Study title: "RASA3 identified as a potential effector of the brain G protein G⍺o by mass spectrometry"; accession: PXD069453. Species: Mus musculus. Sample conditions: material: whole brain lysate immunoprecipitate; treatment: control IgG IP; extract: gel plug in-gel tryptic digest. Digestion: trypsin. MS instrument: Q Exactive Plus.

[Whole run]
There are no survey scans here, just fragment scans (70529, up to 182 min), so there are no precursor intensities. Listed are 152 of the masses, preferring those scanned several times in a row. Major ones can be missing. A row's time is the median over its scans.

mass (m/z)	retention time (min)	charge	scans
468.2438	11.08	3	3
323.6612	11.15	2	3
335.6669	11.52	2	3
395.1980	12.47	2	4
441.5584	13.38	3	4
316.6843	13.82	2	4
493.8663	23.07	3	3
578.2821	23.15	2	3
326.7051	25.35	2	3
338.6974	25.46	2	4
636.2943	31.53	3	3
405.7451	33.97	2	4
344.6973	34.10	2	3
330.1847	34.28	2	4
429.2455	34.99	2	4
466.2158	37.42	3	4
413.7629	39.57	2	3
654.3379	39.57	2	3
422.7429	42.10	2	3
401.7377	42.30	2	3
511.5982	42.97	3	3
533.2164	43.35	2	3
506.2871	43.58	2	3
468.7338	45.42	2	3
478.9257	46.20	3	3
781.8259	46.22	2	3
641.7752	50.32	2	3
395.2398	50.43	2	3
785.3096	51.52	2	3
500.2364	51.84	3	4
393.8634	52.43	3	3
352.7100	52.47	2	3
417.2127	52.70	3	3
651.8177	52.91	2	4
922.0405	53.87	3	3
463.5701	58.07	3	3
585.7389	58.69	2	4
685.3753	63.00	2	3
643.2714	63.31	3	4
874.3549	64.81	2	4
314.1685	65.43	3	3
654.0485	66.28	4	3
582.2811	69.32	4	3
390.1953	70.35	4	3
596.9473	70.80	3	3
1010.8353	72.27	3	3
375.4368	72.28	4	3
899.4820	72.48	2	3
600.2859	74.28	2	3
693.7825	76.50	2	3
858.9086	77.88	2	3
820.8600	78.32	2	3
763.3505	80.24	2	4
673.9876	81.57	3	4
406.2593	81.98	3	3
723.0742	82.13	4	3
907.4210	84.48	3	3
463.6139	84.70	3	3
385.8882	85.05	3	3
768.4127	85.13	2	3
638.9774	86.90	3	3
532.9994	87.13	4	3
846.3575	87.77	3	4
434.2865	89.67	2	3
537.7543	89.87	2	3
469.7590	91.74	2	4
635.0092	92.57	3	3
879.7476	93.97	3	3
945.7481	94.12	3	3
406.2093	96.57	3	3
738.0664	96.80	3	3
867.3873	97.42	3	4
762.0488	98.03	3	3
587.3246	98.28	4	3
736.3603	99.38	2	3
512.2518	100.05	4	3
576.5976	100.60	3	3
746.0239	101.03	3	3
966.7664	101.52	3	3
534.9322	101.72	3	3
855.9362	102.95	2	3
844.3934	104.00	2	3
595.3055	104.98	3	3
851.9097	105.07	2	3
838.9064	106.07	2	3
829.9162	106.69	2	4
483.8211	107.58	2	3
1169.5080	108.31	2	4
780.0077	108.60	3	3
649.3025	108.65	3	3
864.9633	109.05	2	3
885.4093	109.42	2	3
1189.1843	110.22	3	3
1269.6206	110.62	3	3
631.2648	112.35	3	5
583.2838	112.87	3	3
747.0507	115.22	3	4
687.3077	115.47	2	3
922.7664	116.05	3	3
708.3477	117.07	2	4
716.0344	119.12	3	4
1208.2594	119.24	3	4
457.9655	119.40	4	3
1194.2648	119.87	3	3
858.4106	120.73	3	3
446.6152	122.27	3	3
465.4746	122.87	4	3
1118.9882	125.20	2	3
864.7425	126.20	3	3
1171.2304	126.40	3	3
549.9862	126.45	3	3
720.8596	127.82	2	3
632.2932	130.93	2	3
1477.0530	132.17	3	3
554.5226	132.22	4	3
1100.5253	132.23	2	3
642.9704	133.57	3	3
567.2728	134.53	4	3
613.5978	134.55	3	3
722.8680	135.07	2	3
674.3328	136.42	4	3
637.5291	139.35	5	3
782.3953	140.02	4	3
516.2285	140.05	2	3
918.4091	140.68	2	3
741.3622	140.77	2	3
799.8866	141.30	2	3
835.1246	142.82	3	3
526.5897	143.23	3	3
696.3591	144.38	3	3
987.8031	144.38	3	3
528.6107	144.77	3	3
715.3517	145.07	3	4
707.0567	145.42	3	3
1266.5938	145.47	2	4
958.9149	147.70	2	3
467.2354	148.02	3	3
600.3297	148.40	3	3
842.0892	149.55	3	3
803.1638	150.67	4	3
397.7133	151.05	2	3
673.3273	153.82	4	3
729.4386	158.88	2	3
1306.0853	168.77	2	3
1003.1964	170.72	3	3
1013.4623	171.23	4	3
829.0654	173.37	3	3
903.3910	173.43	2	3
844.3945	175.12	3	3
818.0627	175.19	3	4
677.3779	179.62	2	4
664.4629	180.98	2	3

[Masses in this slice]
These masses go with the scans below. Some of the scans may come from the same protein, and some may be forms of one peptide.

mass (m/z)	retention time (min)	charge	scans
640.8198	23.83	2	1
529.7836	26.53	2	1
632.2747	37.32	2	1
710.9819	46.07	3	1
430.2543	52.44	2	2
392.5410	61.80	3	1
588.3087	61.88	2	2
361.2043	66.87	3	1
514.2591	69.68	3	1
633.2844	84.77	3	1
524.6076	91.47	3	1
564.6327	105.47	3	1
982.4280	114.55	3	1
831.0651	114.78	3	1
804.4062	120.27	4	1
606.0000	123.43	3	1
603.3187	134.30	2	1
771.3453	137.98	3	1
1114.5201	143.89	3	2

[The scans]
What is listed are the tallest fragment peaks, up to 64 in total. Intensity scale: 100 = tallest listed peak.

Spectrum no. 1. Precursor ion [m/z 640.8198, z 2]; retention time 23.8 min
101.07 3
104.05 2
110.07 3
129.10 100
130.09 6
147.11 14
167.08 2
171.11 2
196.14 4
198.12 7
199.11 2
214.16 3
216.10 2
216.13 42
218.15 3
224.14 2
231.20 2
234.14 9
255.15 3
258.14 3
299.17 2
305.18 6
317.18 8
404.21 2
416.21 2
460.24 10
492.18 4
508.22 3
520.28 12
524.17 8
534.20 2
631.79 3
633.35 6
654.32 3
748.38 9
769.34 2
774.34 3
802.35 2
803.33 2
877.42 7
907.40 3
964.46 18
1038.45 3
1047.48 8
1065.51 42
Likeliest peptide: SKTSEDISQASK, probability 99%
Interpreted peaks: y1-H2O = 129.10, y10 = 1065.51, b2 = 216.13, y9 = 964.46, y1 = 147.11, y5 = 520.28, y2 = 234.14, y7 = 748.38, b10 = 1047.48, b3 = 317.18, y8 = 877.42, b2-H2O = 198.12, y6 = 633.35, y1-NH3 = 130.09, y3 = 305.18, Imm-Q = 101.07, y4-NH3 = 416.21, b4 = 404.21, b3-H2O = 299.17, internal SQ = 216.10, b2-NH3 = 199.11

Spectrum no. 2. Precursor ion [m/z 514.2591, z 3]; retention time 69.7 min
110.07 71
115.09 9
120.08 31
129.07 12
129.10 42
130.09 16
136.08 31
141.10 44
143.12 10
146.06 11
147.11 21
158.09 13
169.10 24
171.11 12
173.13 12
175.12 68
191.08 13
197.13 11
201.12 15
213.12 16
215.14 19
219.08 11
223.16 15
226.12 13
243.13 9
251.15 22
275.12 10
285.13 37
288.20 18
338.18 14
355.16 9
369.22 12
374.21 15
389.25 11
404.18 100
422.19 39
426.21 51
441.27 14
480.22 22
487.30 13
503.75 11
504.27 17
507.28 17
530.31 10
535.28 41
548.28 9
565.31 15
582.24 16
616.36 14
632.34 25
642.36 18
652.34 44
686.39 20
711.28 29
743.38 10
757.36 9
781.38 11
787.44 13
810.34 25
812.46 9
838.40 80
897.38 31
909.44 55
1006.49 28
Likeliest peptide: HFHIPAGESNIYR, probability 99%
Interpreted peaks: b3-H2O = 404.18, y7 = 838.40, Imm-H = 110.07, y1 = 175.12, y8 = 909.44, y5 = 652.34, internal PA-CO = 141.10, b4 = 535.28, b3 = 422.19, b2 = 285.13, Imm-Y = 136.08, Imm-F = 120.08, y9 = 1006.49, b5 = 632.34, internal PA = 169.10, internal HI = 251.15, a4 = 507.28, internal HI-CO = 223.16, y4 = 565.31, y2 = 338.18, y1-NH3 = 158.09, internal PAG = 226.12, internal AG = 129.07, y6 = 781.38, y9²⁺ = 503.75, internal PAGE = 355.16, y4-NH3 = 548.28

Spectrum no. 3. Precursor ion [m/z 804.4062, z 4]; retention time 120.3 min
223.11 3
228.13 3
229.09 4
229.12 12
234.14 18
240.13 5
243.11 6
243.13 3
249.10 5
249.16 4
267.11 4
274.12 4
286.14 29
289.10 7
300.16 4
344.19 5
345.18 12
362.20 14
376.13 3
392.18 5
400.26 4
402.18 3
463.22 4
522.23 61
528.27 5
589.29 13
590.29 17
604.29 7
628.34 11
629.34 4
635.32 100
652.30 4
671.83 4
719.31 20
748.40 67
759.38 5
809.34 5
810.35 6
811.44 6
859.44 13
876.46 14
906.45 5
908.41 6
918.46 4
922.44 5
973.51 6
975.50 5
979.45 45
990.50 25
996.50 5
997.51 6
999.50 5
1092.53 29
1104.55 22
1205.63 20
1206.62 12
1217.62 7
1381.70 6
Likeliest peptide: VADLEHENALLKDEKEYLNNQILC[Carbamidomethyl]QSK, probability 99%
Interpreted peaks: y5 = 635.32, y6 = 748.40, y4 = 522.23, b9 = 979.45, b3 = 286.14, b10 = 1092.53, y8 = 990.50, y9 = 1104.55, y2 = 234.14, y7 = 876.46, y3 = 362.20, y7-NH3 = 859.44, y3-NH3 = 345.18, internal DL = 229.12, internal C[Carbamidomethyl]Q = 289.10, y10 = 1217.62, internal NQ = 243.11, b8 = 908.41, y16-H2O²⁺ = 996.50, b17²⁺ = 999.50, internal EH-H2O = 249.10, b5 = 528.27, y3-H2O = 344.19, internal LC[Carbamidomethyl] = 274.12, internal ADL = 300.16, internal EH = 267.11, internal NN = 229.09, internal C[Carbamidomethyl]QS = 376.13, internal LN = 228.13, internal LE = 243.13

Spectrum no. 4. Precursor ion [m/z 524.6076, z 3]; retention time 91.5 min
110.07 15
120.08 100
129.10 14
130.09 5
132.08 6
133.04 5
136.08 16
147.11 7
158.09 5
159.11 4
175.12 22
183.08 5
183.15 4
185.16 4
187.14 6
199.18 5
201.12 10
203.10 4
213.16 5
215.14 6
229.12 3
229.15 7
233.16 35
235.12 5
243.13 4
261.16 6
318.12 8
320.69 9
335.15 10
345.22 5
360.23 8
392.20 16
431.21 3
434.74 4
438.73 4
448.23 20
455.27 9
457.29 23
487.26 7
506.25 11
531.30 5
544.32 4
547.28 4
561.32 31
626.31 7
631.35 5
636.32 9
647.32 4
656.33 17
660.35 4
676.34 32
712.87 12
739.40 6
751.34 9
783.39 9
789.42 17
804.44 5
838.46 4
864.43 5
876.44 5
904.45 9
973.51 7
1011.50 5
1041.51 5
Likeliest peptide: FLNRHDLDLIC[Carbamidomethyl]R, probability 99%
Interpreted peaks: Imm-F = 120.08, a2 = 233.16, y5 = 676.34, y4 = 561.32, y1 = 175.12, y3 = 448.23, y6 = 789.42, y10²⁺ = 656.33, b6²⁺ = 392.20, Imm-H = 110.07, y11²⁺ = 712.87, b8²⁺ = 506.25, internal DL-CO = 201.12, y2 = 335.15, y7 = 904.45, b6 = 783.39, y2-NH3 = 318.12, b2 = 261.16, b8 = 1011.50, b4 = 531.30, Imm-C(cam) = 133.04, y8 = 1041.51, y1-NH3 = 158.09, y10-H2O²⁺ = 647.32, internal DL = 229.12, y3-NH3 = 431.21

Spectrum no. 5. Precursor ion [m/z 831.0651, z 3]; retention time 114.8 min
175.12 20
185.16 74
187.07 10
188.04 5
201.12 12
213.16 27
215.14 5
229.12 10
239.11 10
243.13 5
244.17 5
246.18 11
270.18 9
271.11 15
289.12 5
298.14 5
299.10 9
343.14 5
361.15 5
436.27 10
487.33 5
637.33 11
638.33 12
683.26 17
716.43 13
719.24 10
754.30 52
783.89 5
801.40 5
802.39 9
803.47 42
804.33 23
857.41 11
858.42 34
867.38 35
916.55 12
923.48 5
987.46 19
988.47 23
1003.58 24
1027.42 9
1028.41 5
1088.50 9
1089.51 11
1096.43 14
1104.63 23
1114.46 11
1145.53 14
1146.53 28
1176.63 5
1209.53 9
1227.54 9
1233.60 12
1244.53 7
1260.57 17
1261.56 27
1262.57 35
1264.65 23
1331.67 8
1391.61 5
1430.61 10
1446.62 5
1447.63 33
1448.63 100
Likeliest peptide: THEDAEAIC[Carbamidomethyl]SLC[Carbamidomethyl]TSLSTQQIVK, probability 99%
Interpreted peaks: b7 = 754.30, y7 = 803.47, b8 = 867.38, y9 = 1003.58, y11 = 1264.65, y10 = 1104.63, b6 = 683.26, b10-H2O = 1096.43, y6 = 716.43, y8 = 916.55, y2 = 246.18, b10 = 1114.46, b2 = 239.11, b9 = 1027.42, b11 = 1227.54, b11-H2O = 1209.53, internal IC[Carbamidomethyl]S = 361.15, y4 = 487.33, y4²⁺ = 244.17

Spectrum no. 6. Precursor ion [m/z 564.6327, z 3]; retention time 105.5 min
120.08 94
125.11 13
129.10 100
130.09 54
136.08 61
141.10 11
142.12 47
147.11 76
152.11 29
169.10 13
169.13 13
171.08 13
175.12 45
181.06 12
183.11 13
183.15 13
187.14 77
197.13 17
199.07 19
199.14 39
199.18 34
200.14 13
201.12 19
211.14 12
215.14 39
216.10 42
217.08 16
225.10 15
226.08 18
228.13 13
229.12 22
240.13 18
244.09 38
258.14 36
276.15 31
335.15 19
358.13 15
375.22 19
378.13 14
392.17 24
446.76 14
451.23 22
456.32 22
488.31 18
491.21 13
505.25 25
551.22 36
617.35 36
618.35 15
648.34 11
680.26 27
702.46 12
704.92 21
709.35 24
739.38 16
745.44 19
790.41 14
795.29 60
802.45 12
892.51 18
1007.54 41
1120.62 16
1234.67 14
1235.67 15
Likeliest peptide: LTNENLDFKELVEK, probability 99%
Interpreted peaks: y1-H2O = 129.10, Imm-F = 120.08, a2 = 187.14, y1 = 147.11, y1-NH3 = 130.09, y8 = 1007.54, b2 = 215.14, y2-H2O = 258.14, y5 = 617.35, y2 = 276.15, y3 = 375.22, y6 = 745.44, y7 = 892.51, y4 = 488.31, b2-H2O = 197.13, y9 = 1120.62, y12²⁺ = 739.38, y10 iso1 = 1235.67, internal NEN = 358.13, y10 = 1234.67, y7²⁺ = 446.76

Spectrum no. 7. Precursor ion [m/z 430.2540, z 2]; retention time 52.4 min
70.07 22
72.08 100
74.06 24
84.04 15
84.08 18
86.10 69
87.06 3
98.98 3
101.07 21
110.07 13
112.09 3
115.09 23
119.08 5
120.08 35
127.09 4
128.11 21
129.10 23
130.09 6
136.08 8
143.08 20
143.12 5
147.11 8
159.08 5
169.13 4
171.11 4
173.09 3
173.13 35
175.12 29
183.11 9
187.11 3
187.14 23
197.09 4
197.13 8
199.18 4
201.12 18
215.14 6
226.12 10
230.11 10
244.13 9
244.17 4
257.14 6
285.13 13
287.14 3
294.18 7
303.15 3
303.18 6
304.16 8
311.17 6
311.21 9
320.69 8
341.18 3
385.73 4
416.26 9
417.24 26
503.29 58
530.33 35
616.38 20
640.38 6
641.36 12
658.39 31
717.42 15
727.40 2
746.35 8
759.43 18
Likeliest peptide: AATLSLQR, probability 99%
Interpreted peaks: Imm-L/I = 86.10, y4 = 503.29, y1 = 175.12, Imm-T = 74.06, a2 = 115.09, Imm-Q = 101.07, b2 = 143.08, y5 = 616.38, Imm-Q-NH3 = 84.04, y6 = 717.42, b3-H2O = 226.12, y3 = 416.26, b3 = 244.13, y2 = 303.18, y7-H2O²⁺ = 385.73, Imm-R-NH3 = 112.09

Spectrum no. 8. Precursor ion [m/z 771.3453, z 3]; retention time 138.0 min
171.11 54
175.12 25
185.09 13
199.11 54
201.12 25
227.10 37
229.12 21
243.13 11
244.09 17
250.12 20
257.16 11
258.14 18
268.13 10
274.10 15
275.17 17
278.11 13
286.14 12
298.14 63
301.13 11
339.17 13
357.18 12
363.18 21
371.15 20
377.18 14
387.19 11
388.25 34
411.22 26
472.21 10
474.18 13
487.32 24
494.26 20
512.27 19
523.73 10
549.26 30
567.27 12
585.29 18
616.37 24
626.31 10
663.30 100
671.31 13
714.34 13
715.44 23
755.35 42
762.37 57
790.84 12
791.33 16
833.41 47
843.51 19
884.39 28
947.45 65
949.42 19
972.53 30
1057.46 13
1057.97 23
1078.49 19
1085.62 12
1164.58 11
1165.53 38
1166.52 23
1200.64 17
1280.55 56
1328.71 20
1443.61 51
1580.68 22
Likeliest peptide: TPSADLFHYDSMNAVNWGMR, probability 99%
Interpreted peaks: y5 = 663.30, y8 = 947.45, y6 = 762.37, y11 = 1280.55, b2 = 199.11, a2 = 171.11, y12 = 1443.61, y7 = 833.41, y10 = 1165.53, y4 = 549.26, internal DL-CO = 201.12, y1 = 175.12, y18²⁺ iso1 = 1057.97, y13 = 1580.68, y3 = 363.18, internal DL = 229.12, internal PSAD = 371.15, y9 = 1078.49, a3 = 258.14, b6 = 585.29, internal SAD = 274.10, b4-H2O = 339.17, internal PS = 185.09, y18²⁺ = 1057.46, b7-H2O = 714.34, b3 = 286.14, y13²⁺ = 790.84, b4 = 357.18, internal SADL = 387.19, internal HY = 301.13, b5 = 472.21, b3-H2O = 268.13

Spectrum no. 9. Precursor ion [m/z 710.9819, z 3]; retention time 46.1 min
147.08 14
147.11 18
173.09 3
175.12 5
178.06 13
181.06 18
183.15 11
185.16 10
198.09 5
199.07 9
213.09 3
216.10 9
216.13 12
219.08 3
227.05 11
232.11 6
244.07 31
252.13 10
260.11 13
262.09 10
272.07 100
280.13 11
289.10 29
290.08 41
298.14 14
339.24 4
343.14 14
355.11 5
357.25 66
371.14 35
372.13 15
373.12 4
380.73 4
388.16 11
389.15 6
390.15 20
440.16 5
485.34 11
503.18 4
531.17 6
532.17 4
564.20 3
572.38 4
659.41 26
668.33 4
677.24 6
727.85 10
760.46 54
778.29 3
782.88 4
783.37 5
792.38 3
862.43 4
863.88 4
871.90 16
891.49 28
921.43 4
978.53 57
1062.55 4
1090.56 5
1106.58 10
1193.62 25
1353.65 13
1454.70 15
Likeliest peptide: EC[Carbamidomethyl]VC[Carbamidomethyl]QTC[Carbamidomethyl]SQSMTSSKPIK, probability 99%
Interpreted peaks: b2-H2O = 272.07, y3 = 357.25, y9 = 978.53, y7 = 760.46, b2 = 290.08, b3-H2O = 371.14, internal C[Carbamidomethyl]Q = 289.10, y8 = 891.49, y6 = 659.41, y11 = 1193.62, internal C[Carbamidomethyl]QT = 390.15, y1 = 147.11, y15²⁺ = 871.90, y13 = 1454.70, internal C[Carbamidomethyl]QT-H2O = 372.13, internal C[Carbamidomethyl]V = 260.11, y12 = 1353.65, internal SK = 216.13, internal VC[Carbamidomethyl]Q = 388.16, y4 = 485.34, y10 = 1106.58, a2 = 262.09, y13²⁺ = 727.85, internal SQ = 216.10, b3 = 389.15, internal C[Carbamidomethyl]V-CO = 232.11, b4-H2O = 531.17, b5 = 677.24, internal SQ-H2O = 198.09, y14-NH3²⁺ = 783.37, y5 = 572.38, y14-H2O²⁺ = 782.88, y16²⁺ = 921.43, y12-H2O²⁺ = 668.33, y3-H2O = 339.24, y7²⁺ = 380.73, internal SM = 219.08

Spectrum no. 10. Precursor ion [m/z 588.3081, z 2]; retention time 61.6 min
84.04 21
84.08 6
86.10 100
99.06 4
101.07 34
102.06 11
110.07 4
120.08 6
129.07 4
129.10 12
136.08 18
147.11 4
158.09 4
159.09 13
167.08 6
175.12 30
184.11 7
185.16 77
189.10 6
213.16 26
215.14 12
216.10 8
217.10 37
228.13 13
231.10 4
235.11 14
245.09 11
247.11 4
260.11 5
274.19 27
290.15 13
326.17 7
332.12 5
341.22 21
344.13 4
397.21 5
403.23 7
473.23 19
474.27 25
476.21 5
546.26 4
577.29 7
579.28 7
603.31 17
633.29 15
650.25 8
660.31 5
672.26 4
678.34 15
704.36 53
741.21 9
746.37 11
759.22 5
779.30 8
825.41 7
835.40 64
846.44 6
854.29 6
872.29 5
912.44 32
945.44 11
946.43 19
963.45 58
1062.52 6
Likeliest peptide: IVQMTEAEVR, probability 99%
Interpreted peaks: Imm-L/I = 86.10, a2 = 185.16, y7 = 835.40, y8 = 963.45, y6 = 704.36, Imm-Q = 101.07, y1 = 175.12, y2 = 274.19, b2 = 213.16, y4 = 474.27, b3 = 341.22, Imm-E-H2O = 84.04, y8-NH3 = 946.43, y8-H2O²⁺ = 473.23, y5 = 603.31, internal VQ = 228.13, Imm-E = 102.06, y8-H2O = 945.44, y3 = 403.23, y9 = 1062.52, internal QM = 260.11, y1-NH3 = 158.09, internal TE = 231.10

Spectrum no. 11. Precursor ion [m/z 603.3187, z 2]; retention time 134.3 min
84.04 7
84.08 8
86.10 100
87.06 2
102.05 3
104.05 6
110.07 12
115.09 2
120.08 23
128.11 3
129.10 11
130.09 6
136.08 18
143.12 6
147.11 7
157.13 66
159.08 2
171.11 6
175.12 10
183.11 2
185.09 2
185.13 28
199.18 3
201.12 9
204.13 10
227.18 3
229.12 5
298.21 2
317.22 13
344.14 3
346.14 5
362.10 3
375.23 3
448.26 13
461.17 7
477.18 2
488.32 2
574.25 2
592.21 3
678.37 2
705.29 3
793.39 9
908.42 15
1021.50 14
Likeliest peptide: AILDDMVMLGK, probability 99%
Interpreted peaks: Imm-L/I = 86.10, a2 = 157.13, b2 = 185.13, y8 = 908.42, y9 = 1021.50, y3 = 317.22, y4 = 448.26, y1-H2O = 129.10, y2 = 204.13, internal LD-CO = 201.12, y7 = 793.39, Imm-K-NH3 = 84.08, y1 = 147.11, internal DDMV = 461.17, internal LG = 171.11, Imm-M = 104.05, y1-NH3 = 130.09, internal LG-CO = 143.12, internal LD = 229.12, internal DMV = 346.14, internal LDD = 344.14, internal IL = 227.18, internal IL-CO = 199.18, internal DDM = 362.10, y6 = 678.37, b3 = 298.21

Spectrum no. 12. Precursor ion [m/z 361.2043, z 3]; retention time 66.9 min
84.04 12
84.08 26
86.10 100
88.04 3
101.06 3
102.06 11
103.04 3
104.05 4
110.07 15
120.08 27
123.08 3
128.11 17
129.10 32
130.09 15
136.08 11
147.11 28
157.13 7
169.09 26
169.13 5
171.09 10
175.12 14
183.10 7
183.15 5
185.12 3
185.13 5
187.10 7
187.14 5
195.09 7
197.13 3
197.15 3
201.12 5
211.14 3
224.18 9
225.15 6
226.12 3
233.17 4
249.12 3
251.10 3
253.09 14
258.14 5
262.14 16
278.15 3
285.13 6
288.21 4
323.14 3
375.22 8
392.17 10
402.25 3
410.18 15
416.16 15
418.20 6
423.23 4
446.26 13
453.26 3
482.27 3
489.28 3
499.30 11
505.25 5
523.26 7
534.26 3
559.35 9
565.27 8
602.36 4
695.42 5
Likeliest peptide: HGQSLLALDK, probability 99%
Interpreted peaks: Imm-L/I = 86.10, y1-H2O = 129.10, y1 = 147.11, Imm-K-NH3 = 84.08, y2 = 262.14, y1-NH3 = 130.09, b4 = 410.18, Imm-H = 110.07, y4 = 446.26, Imm-Q-NH3 = 84.04, b4-H2O = 392.17, y5 = 559.35, y3 = 375.22, b5 = 523.26, b2 = 195.09, b5-H2O = 505.25, b3 = 323.14, Imm-D = 88.04

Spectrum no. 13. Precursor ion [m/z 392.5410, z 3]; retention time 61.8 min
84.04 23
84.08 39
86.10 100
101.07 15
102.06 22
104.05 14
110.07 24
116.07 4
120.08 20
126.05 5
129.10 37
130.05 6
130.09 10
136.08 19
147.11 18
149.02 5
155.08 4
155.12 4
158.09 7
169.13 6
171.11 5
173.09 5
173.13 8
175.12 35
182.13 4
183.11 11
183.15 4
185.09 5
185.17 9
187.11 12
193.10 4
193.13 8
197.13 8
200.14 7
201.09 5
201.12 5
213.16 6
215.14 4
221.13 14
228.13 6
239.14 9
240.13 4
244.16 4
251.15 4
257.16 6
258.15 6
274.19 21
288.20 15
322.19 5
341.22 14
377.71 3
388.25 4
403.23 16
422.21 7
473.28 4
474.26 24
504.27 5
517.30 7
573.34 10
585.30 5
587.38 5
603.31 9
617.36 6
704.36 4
Same neutral mass as scan 10, at another charge and at about the same time. The peaks in common include scan 10's b2, b3, y1, y2, y3, y4, y5 and y6.
Likeliest peptide: IVQMTEAEVR, probability 99%
Interpreted peaks: Imm-L/I = 86.10, y1 = 175.12, y4 = 474.26, Imm-E-H2O = 84.04, Imm-E = 102.06, y2 = 274.19, y3 = 403.23, Imm-Q = 101.07, b3 = 341.22, Imm-M = 104.05, a2 = 185.17, y5 = 603.31, y1-NH3 = 158.09, b2 = 213.16, y2-NH3 = 257.16, y5-H2O = 585.30, y6 = 704.36

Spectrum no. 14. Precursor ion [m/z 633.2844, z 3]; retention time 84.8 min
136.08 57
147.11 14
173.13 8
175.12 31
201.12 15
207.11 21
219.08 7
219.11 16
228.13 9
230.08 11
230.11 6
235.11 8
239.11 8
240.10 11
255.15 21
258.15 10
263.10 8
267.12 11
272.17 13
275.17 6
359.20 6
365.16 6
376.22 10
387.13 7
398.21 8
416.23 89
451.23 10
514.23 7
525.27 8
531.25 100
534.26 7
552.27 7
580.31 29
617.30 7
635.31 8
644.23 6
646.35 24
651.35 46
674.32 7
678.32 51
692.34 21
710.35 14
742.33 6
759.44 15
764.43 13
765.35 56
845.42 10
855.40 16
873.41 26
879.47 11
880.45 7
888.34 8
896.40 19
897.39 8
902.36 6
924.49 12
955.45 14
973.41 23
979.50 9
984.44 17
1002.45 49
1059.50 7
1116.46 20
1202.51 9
Likeliest peptide: EALHTTGYEMSFN[Deamidated]GSPR, probability 99%
Interpreted peaks: y5 = 531.25, y4 = 416.23, Imm-Y = 136.08, y7 = 765.35, y6 = 678.32, b9 = 1002.45, y1 = 175.12, b8 = 873.41, b7-H2O = 692.34, internal SF-CO = 207.11, y2-NH3 = 255.15, y8 = 896.40, b9-H2O = 984.44, b8-H2O = 855.40, b7 = 710.35, y2 = 272.17, b4 = 451.23, a8 = 845.42, b11-H2O = 1202.51, internal FN[Deamidated] = 263.10, internal SF = 235.11, b6-H2O = 635.31, internal HT = 239.11, y4-H2O = 398.21, b5-H2O = 534.26, b5 = 552.27, y5-NH3 = 514.23, internal MS = 219.08, y3 = 359.20

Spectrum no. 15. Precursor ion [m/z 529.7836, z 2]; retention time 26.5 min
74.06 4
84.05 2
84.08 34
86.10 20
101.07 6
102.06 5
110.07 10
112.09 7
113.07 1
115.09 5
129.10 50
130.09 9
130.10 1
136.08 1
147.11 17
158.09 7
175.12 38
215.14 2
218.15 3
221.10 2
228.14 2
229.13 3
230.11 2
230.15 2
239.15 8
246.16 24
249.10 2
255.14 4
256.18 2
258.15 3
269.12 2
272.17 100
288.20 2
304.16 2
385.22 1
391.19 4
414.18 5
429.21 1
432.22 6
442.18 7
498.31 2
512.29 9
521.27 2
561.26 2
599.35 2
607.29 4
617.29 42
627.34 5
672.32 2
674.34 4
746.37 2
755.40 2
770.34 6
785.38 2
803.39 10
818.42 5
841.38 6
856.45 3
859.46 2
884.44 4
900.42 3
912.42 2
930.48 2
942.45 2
Likeliest peptide: VRELEQER, probability 99%
Interpreted peaks: y1 = 175.12, Imm-L/I = 86.10, y6 = 803.39, b2-NH3 = 239.15, y1-NH3 = 158.09, Imm-R-NH3 = 112.09, Imm-Q = 101.07, y3 = 432.22, b5 = 627.34, Imm-E = 102.06, y5 = 674.34, b7 = 884.44, a7 = 856.45, y7-NH3 = 942.45, b6 = 755.40, a5 = 599.35, Imm-E-H2O = 84.05, b4 = 498.31, y4 = 561.26, precursor-NH3²⁺ = 521.27, b2 = 256.18, y2 = 304.16, y6-H2O = 785.38, b3 = 385.22

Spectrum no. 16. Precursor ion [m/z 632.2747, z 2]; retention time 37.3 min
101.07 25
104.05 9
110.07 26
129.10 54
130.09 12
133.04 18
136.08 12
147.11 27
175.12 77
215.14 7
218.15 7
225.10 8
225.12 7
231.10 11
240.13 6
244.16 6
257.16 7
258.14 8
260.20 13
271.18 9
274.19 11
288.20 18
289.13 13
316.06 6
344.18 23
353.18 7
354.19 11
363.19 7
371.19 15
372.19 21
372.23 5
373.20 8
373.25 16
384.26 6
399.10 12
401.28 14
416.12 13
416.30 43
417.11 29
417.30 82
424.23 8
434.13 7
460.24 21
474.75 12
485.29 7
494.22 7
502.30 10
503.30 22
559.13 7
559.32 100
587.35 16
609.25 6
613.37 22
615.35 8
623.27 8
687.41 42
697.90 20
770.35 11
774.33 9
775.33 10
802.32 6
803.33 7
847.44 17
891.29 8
Likeliest peptide: C[Pyro-carbamidomethyl]GDTC[Carbamidomethyl]KGEVVR, probability 70%
Interpreted peaks: y5 = 559.32, y1 = 175.12, y6 = 687.41, b4 = 417.11, Imm-C(cam) = 133.04, y7 = 847.44, y3 = 373.25, y8²⁺ = 474.75, b4-H2O = 399.10, y2 = 274.19, y4 = 502.30, precursor-H2O²⁺ = 623.27, y7²⁺ = 424.23, b8 = 891.29, b5-H2O = 559.13, internal GDTC[Carbamidomethyl] = 434.13, y2-NH3 = 257.16, b3 = 316.06

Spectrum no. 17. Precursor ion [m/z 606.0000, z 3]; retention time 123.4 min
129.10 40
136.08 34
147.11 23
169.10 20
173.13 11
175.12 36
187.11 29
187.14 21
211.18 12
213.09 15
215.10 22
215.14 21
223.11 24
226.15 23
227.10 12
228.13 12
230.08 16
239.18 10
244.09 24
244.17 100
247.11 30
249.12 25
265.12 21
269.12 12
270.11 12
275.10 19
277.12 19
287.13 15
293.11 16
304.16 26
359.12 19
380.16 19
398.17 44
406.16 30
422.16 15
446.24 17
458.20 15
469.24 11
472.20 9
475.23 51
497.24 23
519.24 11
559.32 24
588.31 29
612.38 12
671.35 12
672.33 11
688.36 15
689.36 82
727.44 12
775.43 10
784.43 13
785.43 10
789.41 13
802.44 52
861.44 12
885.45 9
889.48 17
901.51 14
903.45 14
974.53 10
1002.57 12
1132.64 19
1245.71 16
Likeliest peptide: VDNEILNYKDLAALPK, probability 90%
Interpreted peaks: y2 = 244.17, y1-H2O = 129.10, Imm-Y = 136.08, a2 = 187.11, y2-H2O = 226.15, y1 = 147.11, b2 = 215.10, y10 = 1132.64, y11 = 1245.71, y7 = 727.44

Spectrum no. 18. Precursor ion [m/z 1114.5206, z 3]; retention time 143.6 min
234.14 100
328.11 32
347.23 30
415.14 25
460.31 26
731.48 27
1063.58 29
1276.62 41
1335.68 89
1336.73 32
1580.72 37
Likeliest peptide: EALHTTGYEM[Oxidation]SFN[Deamidated]GSPRSHYLADSDPLISK at M+1, probability 55%
Interpreted peaks: y2 = 234.14, y3 = 347.23, y4 = 460.31

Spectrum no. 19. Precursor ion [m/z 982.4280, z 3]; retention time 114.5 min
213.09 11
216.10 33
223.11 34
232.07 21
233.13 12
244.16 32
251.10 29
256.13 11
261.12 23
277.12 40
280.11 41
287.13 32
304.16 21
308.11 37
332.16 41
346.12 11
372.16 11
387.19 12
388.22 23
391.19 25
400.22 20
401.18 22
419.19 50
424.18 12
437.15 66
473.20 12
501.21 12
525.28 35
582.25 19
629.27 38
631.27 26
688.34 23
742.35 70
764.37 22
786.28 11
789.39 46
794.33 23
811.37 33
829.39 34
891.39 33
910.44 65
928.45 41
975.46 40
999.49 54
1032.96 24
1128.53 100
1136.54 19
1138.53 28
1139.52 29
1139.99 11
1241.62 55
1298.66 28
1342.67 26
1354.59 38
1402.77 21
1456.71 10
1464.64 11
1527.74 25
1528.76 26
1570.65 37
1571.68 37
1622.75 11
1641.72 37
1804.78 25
Likeliest peptide: YSPAYSPDPYYASESEYWTYHGSPK, probability 99%
Interpreted peaks: b4 = 419.19, y7 = 789.39, internal PAY = 332.16, y8 = 975.46, y11 = 1354.59, y14 = 1641.72, y5 = 525.28, a2 = 223.11, y2 = 244.16, b2 = 251.10, y9 = 1138.53, internal PAYSPD = 631.27, a4 = 391.19, y15 = 1804.78, y17²⁺ = 1032.96, y4 = 388.22, y6 = 688.34, b4-H2O = 401.18, b5 = 582.25, internal PDPY = 473.20, internal PYY = 424.18, internal SPA = 256.13

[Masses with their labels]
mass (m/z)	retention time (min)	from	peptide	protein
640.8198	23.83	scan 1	SKTSEDISQASK	Ablim3
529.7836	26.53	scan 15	VRELEQER	Myo5b
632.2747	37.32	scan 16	C[Pyro-carbamidomethyl]GDTC[Carbamidomethyl]KGEVVR (uncertain)	Ablim3, if the peptide is right
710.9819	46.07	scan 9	EC[Carbamidomethyl]VC[Carbamidomethyl]QTC[Carbamidomethyl]SQSMTSSKPIK	Ablim3
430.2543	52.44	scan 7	AATLSLQR	Myo5b
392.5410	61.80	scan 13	IVQMTEAEVR	Ppp1cb
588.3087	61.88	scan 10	IVQMTEAEVR	Ppp1cb
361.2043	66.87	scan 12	HGQSLLALDK	Ablim3
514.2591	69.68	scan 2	HFHIPAGESNIYR	Ablim3
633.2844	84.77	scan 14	EALHTTGYEMSFN[Deamidated]GSPR	Ablim3
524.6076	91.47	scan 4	FLNRHDLDLIC[Carbamidomethyl]R	Ppp1cb
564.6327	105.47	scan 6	LTNENLDFKELVEK	Myo5b
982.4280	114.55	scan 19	YSPAYSPDPYYASESEYWTYHGSPK	Ablim3
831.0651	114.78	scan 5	THEDAEAIC[Carbamidomethyl]SLC[Carbamidomethyl]TSLSTQQIVK	Myo5b
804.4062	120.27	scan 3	VADLEHENALLKDEKEYLNNQILC[Carbamidomethyl]QSK	Myo5b
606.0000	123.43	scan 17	VDNEILNYKDLAALPK	Ablim3
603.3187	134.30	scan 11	AILDDMVMLGK	Acsl6
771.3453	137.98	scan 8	TPSADLFHYDSMNAVNWGMR	Ablim3
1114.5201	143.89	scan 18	EALHTTGYEM[Oxidation]SFN[Deamidated]GSPRSHYLADSDPLISK at M+1 (uncertain)	Ablim3, if the peptide is right

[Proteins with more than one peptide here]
- Scans 1, 2, 8, 9, 12, 14, 17 and 19: 8 peptides of Actin-binding LIM protein 3 (Ablim3, Q69ZX8). These scans cover residues 127-144, 160-169, 299-314, 429-441, 458-494, 552-568 and 596-615 of its 682 residues. Scans 16 and 18 may belong here too.
- Scans 3, 5, 6, 7 and 15: 5 peptides of Unconventional myosin-Vb (Myo5b, P21271). These scans cover residues 790-797, 1018-1044, 1150-1157, 1372-1385 and 1723-1744 of its 1818 residues.
- Scans 4, 10 and 13: 2 peptides of Serine/threonine-protein phosphatase PP1-beta catalytic subunit (Ppp1cb, P62141). These scans cover residues 26-35 and 234-245 of its 327 residues.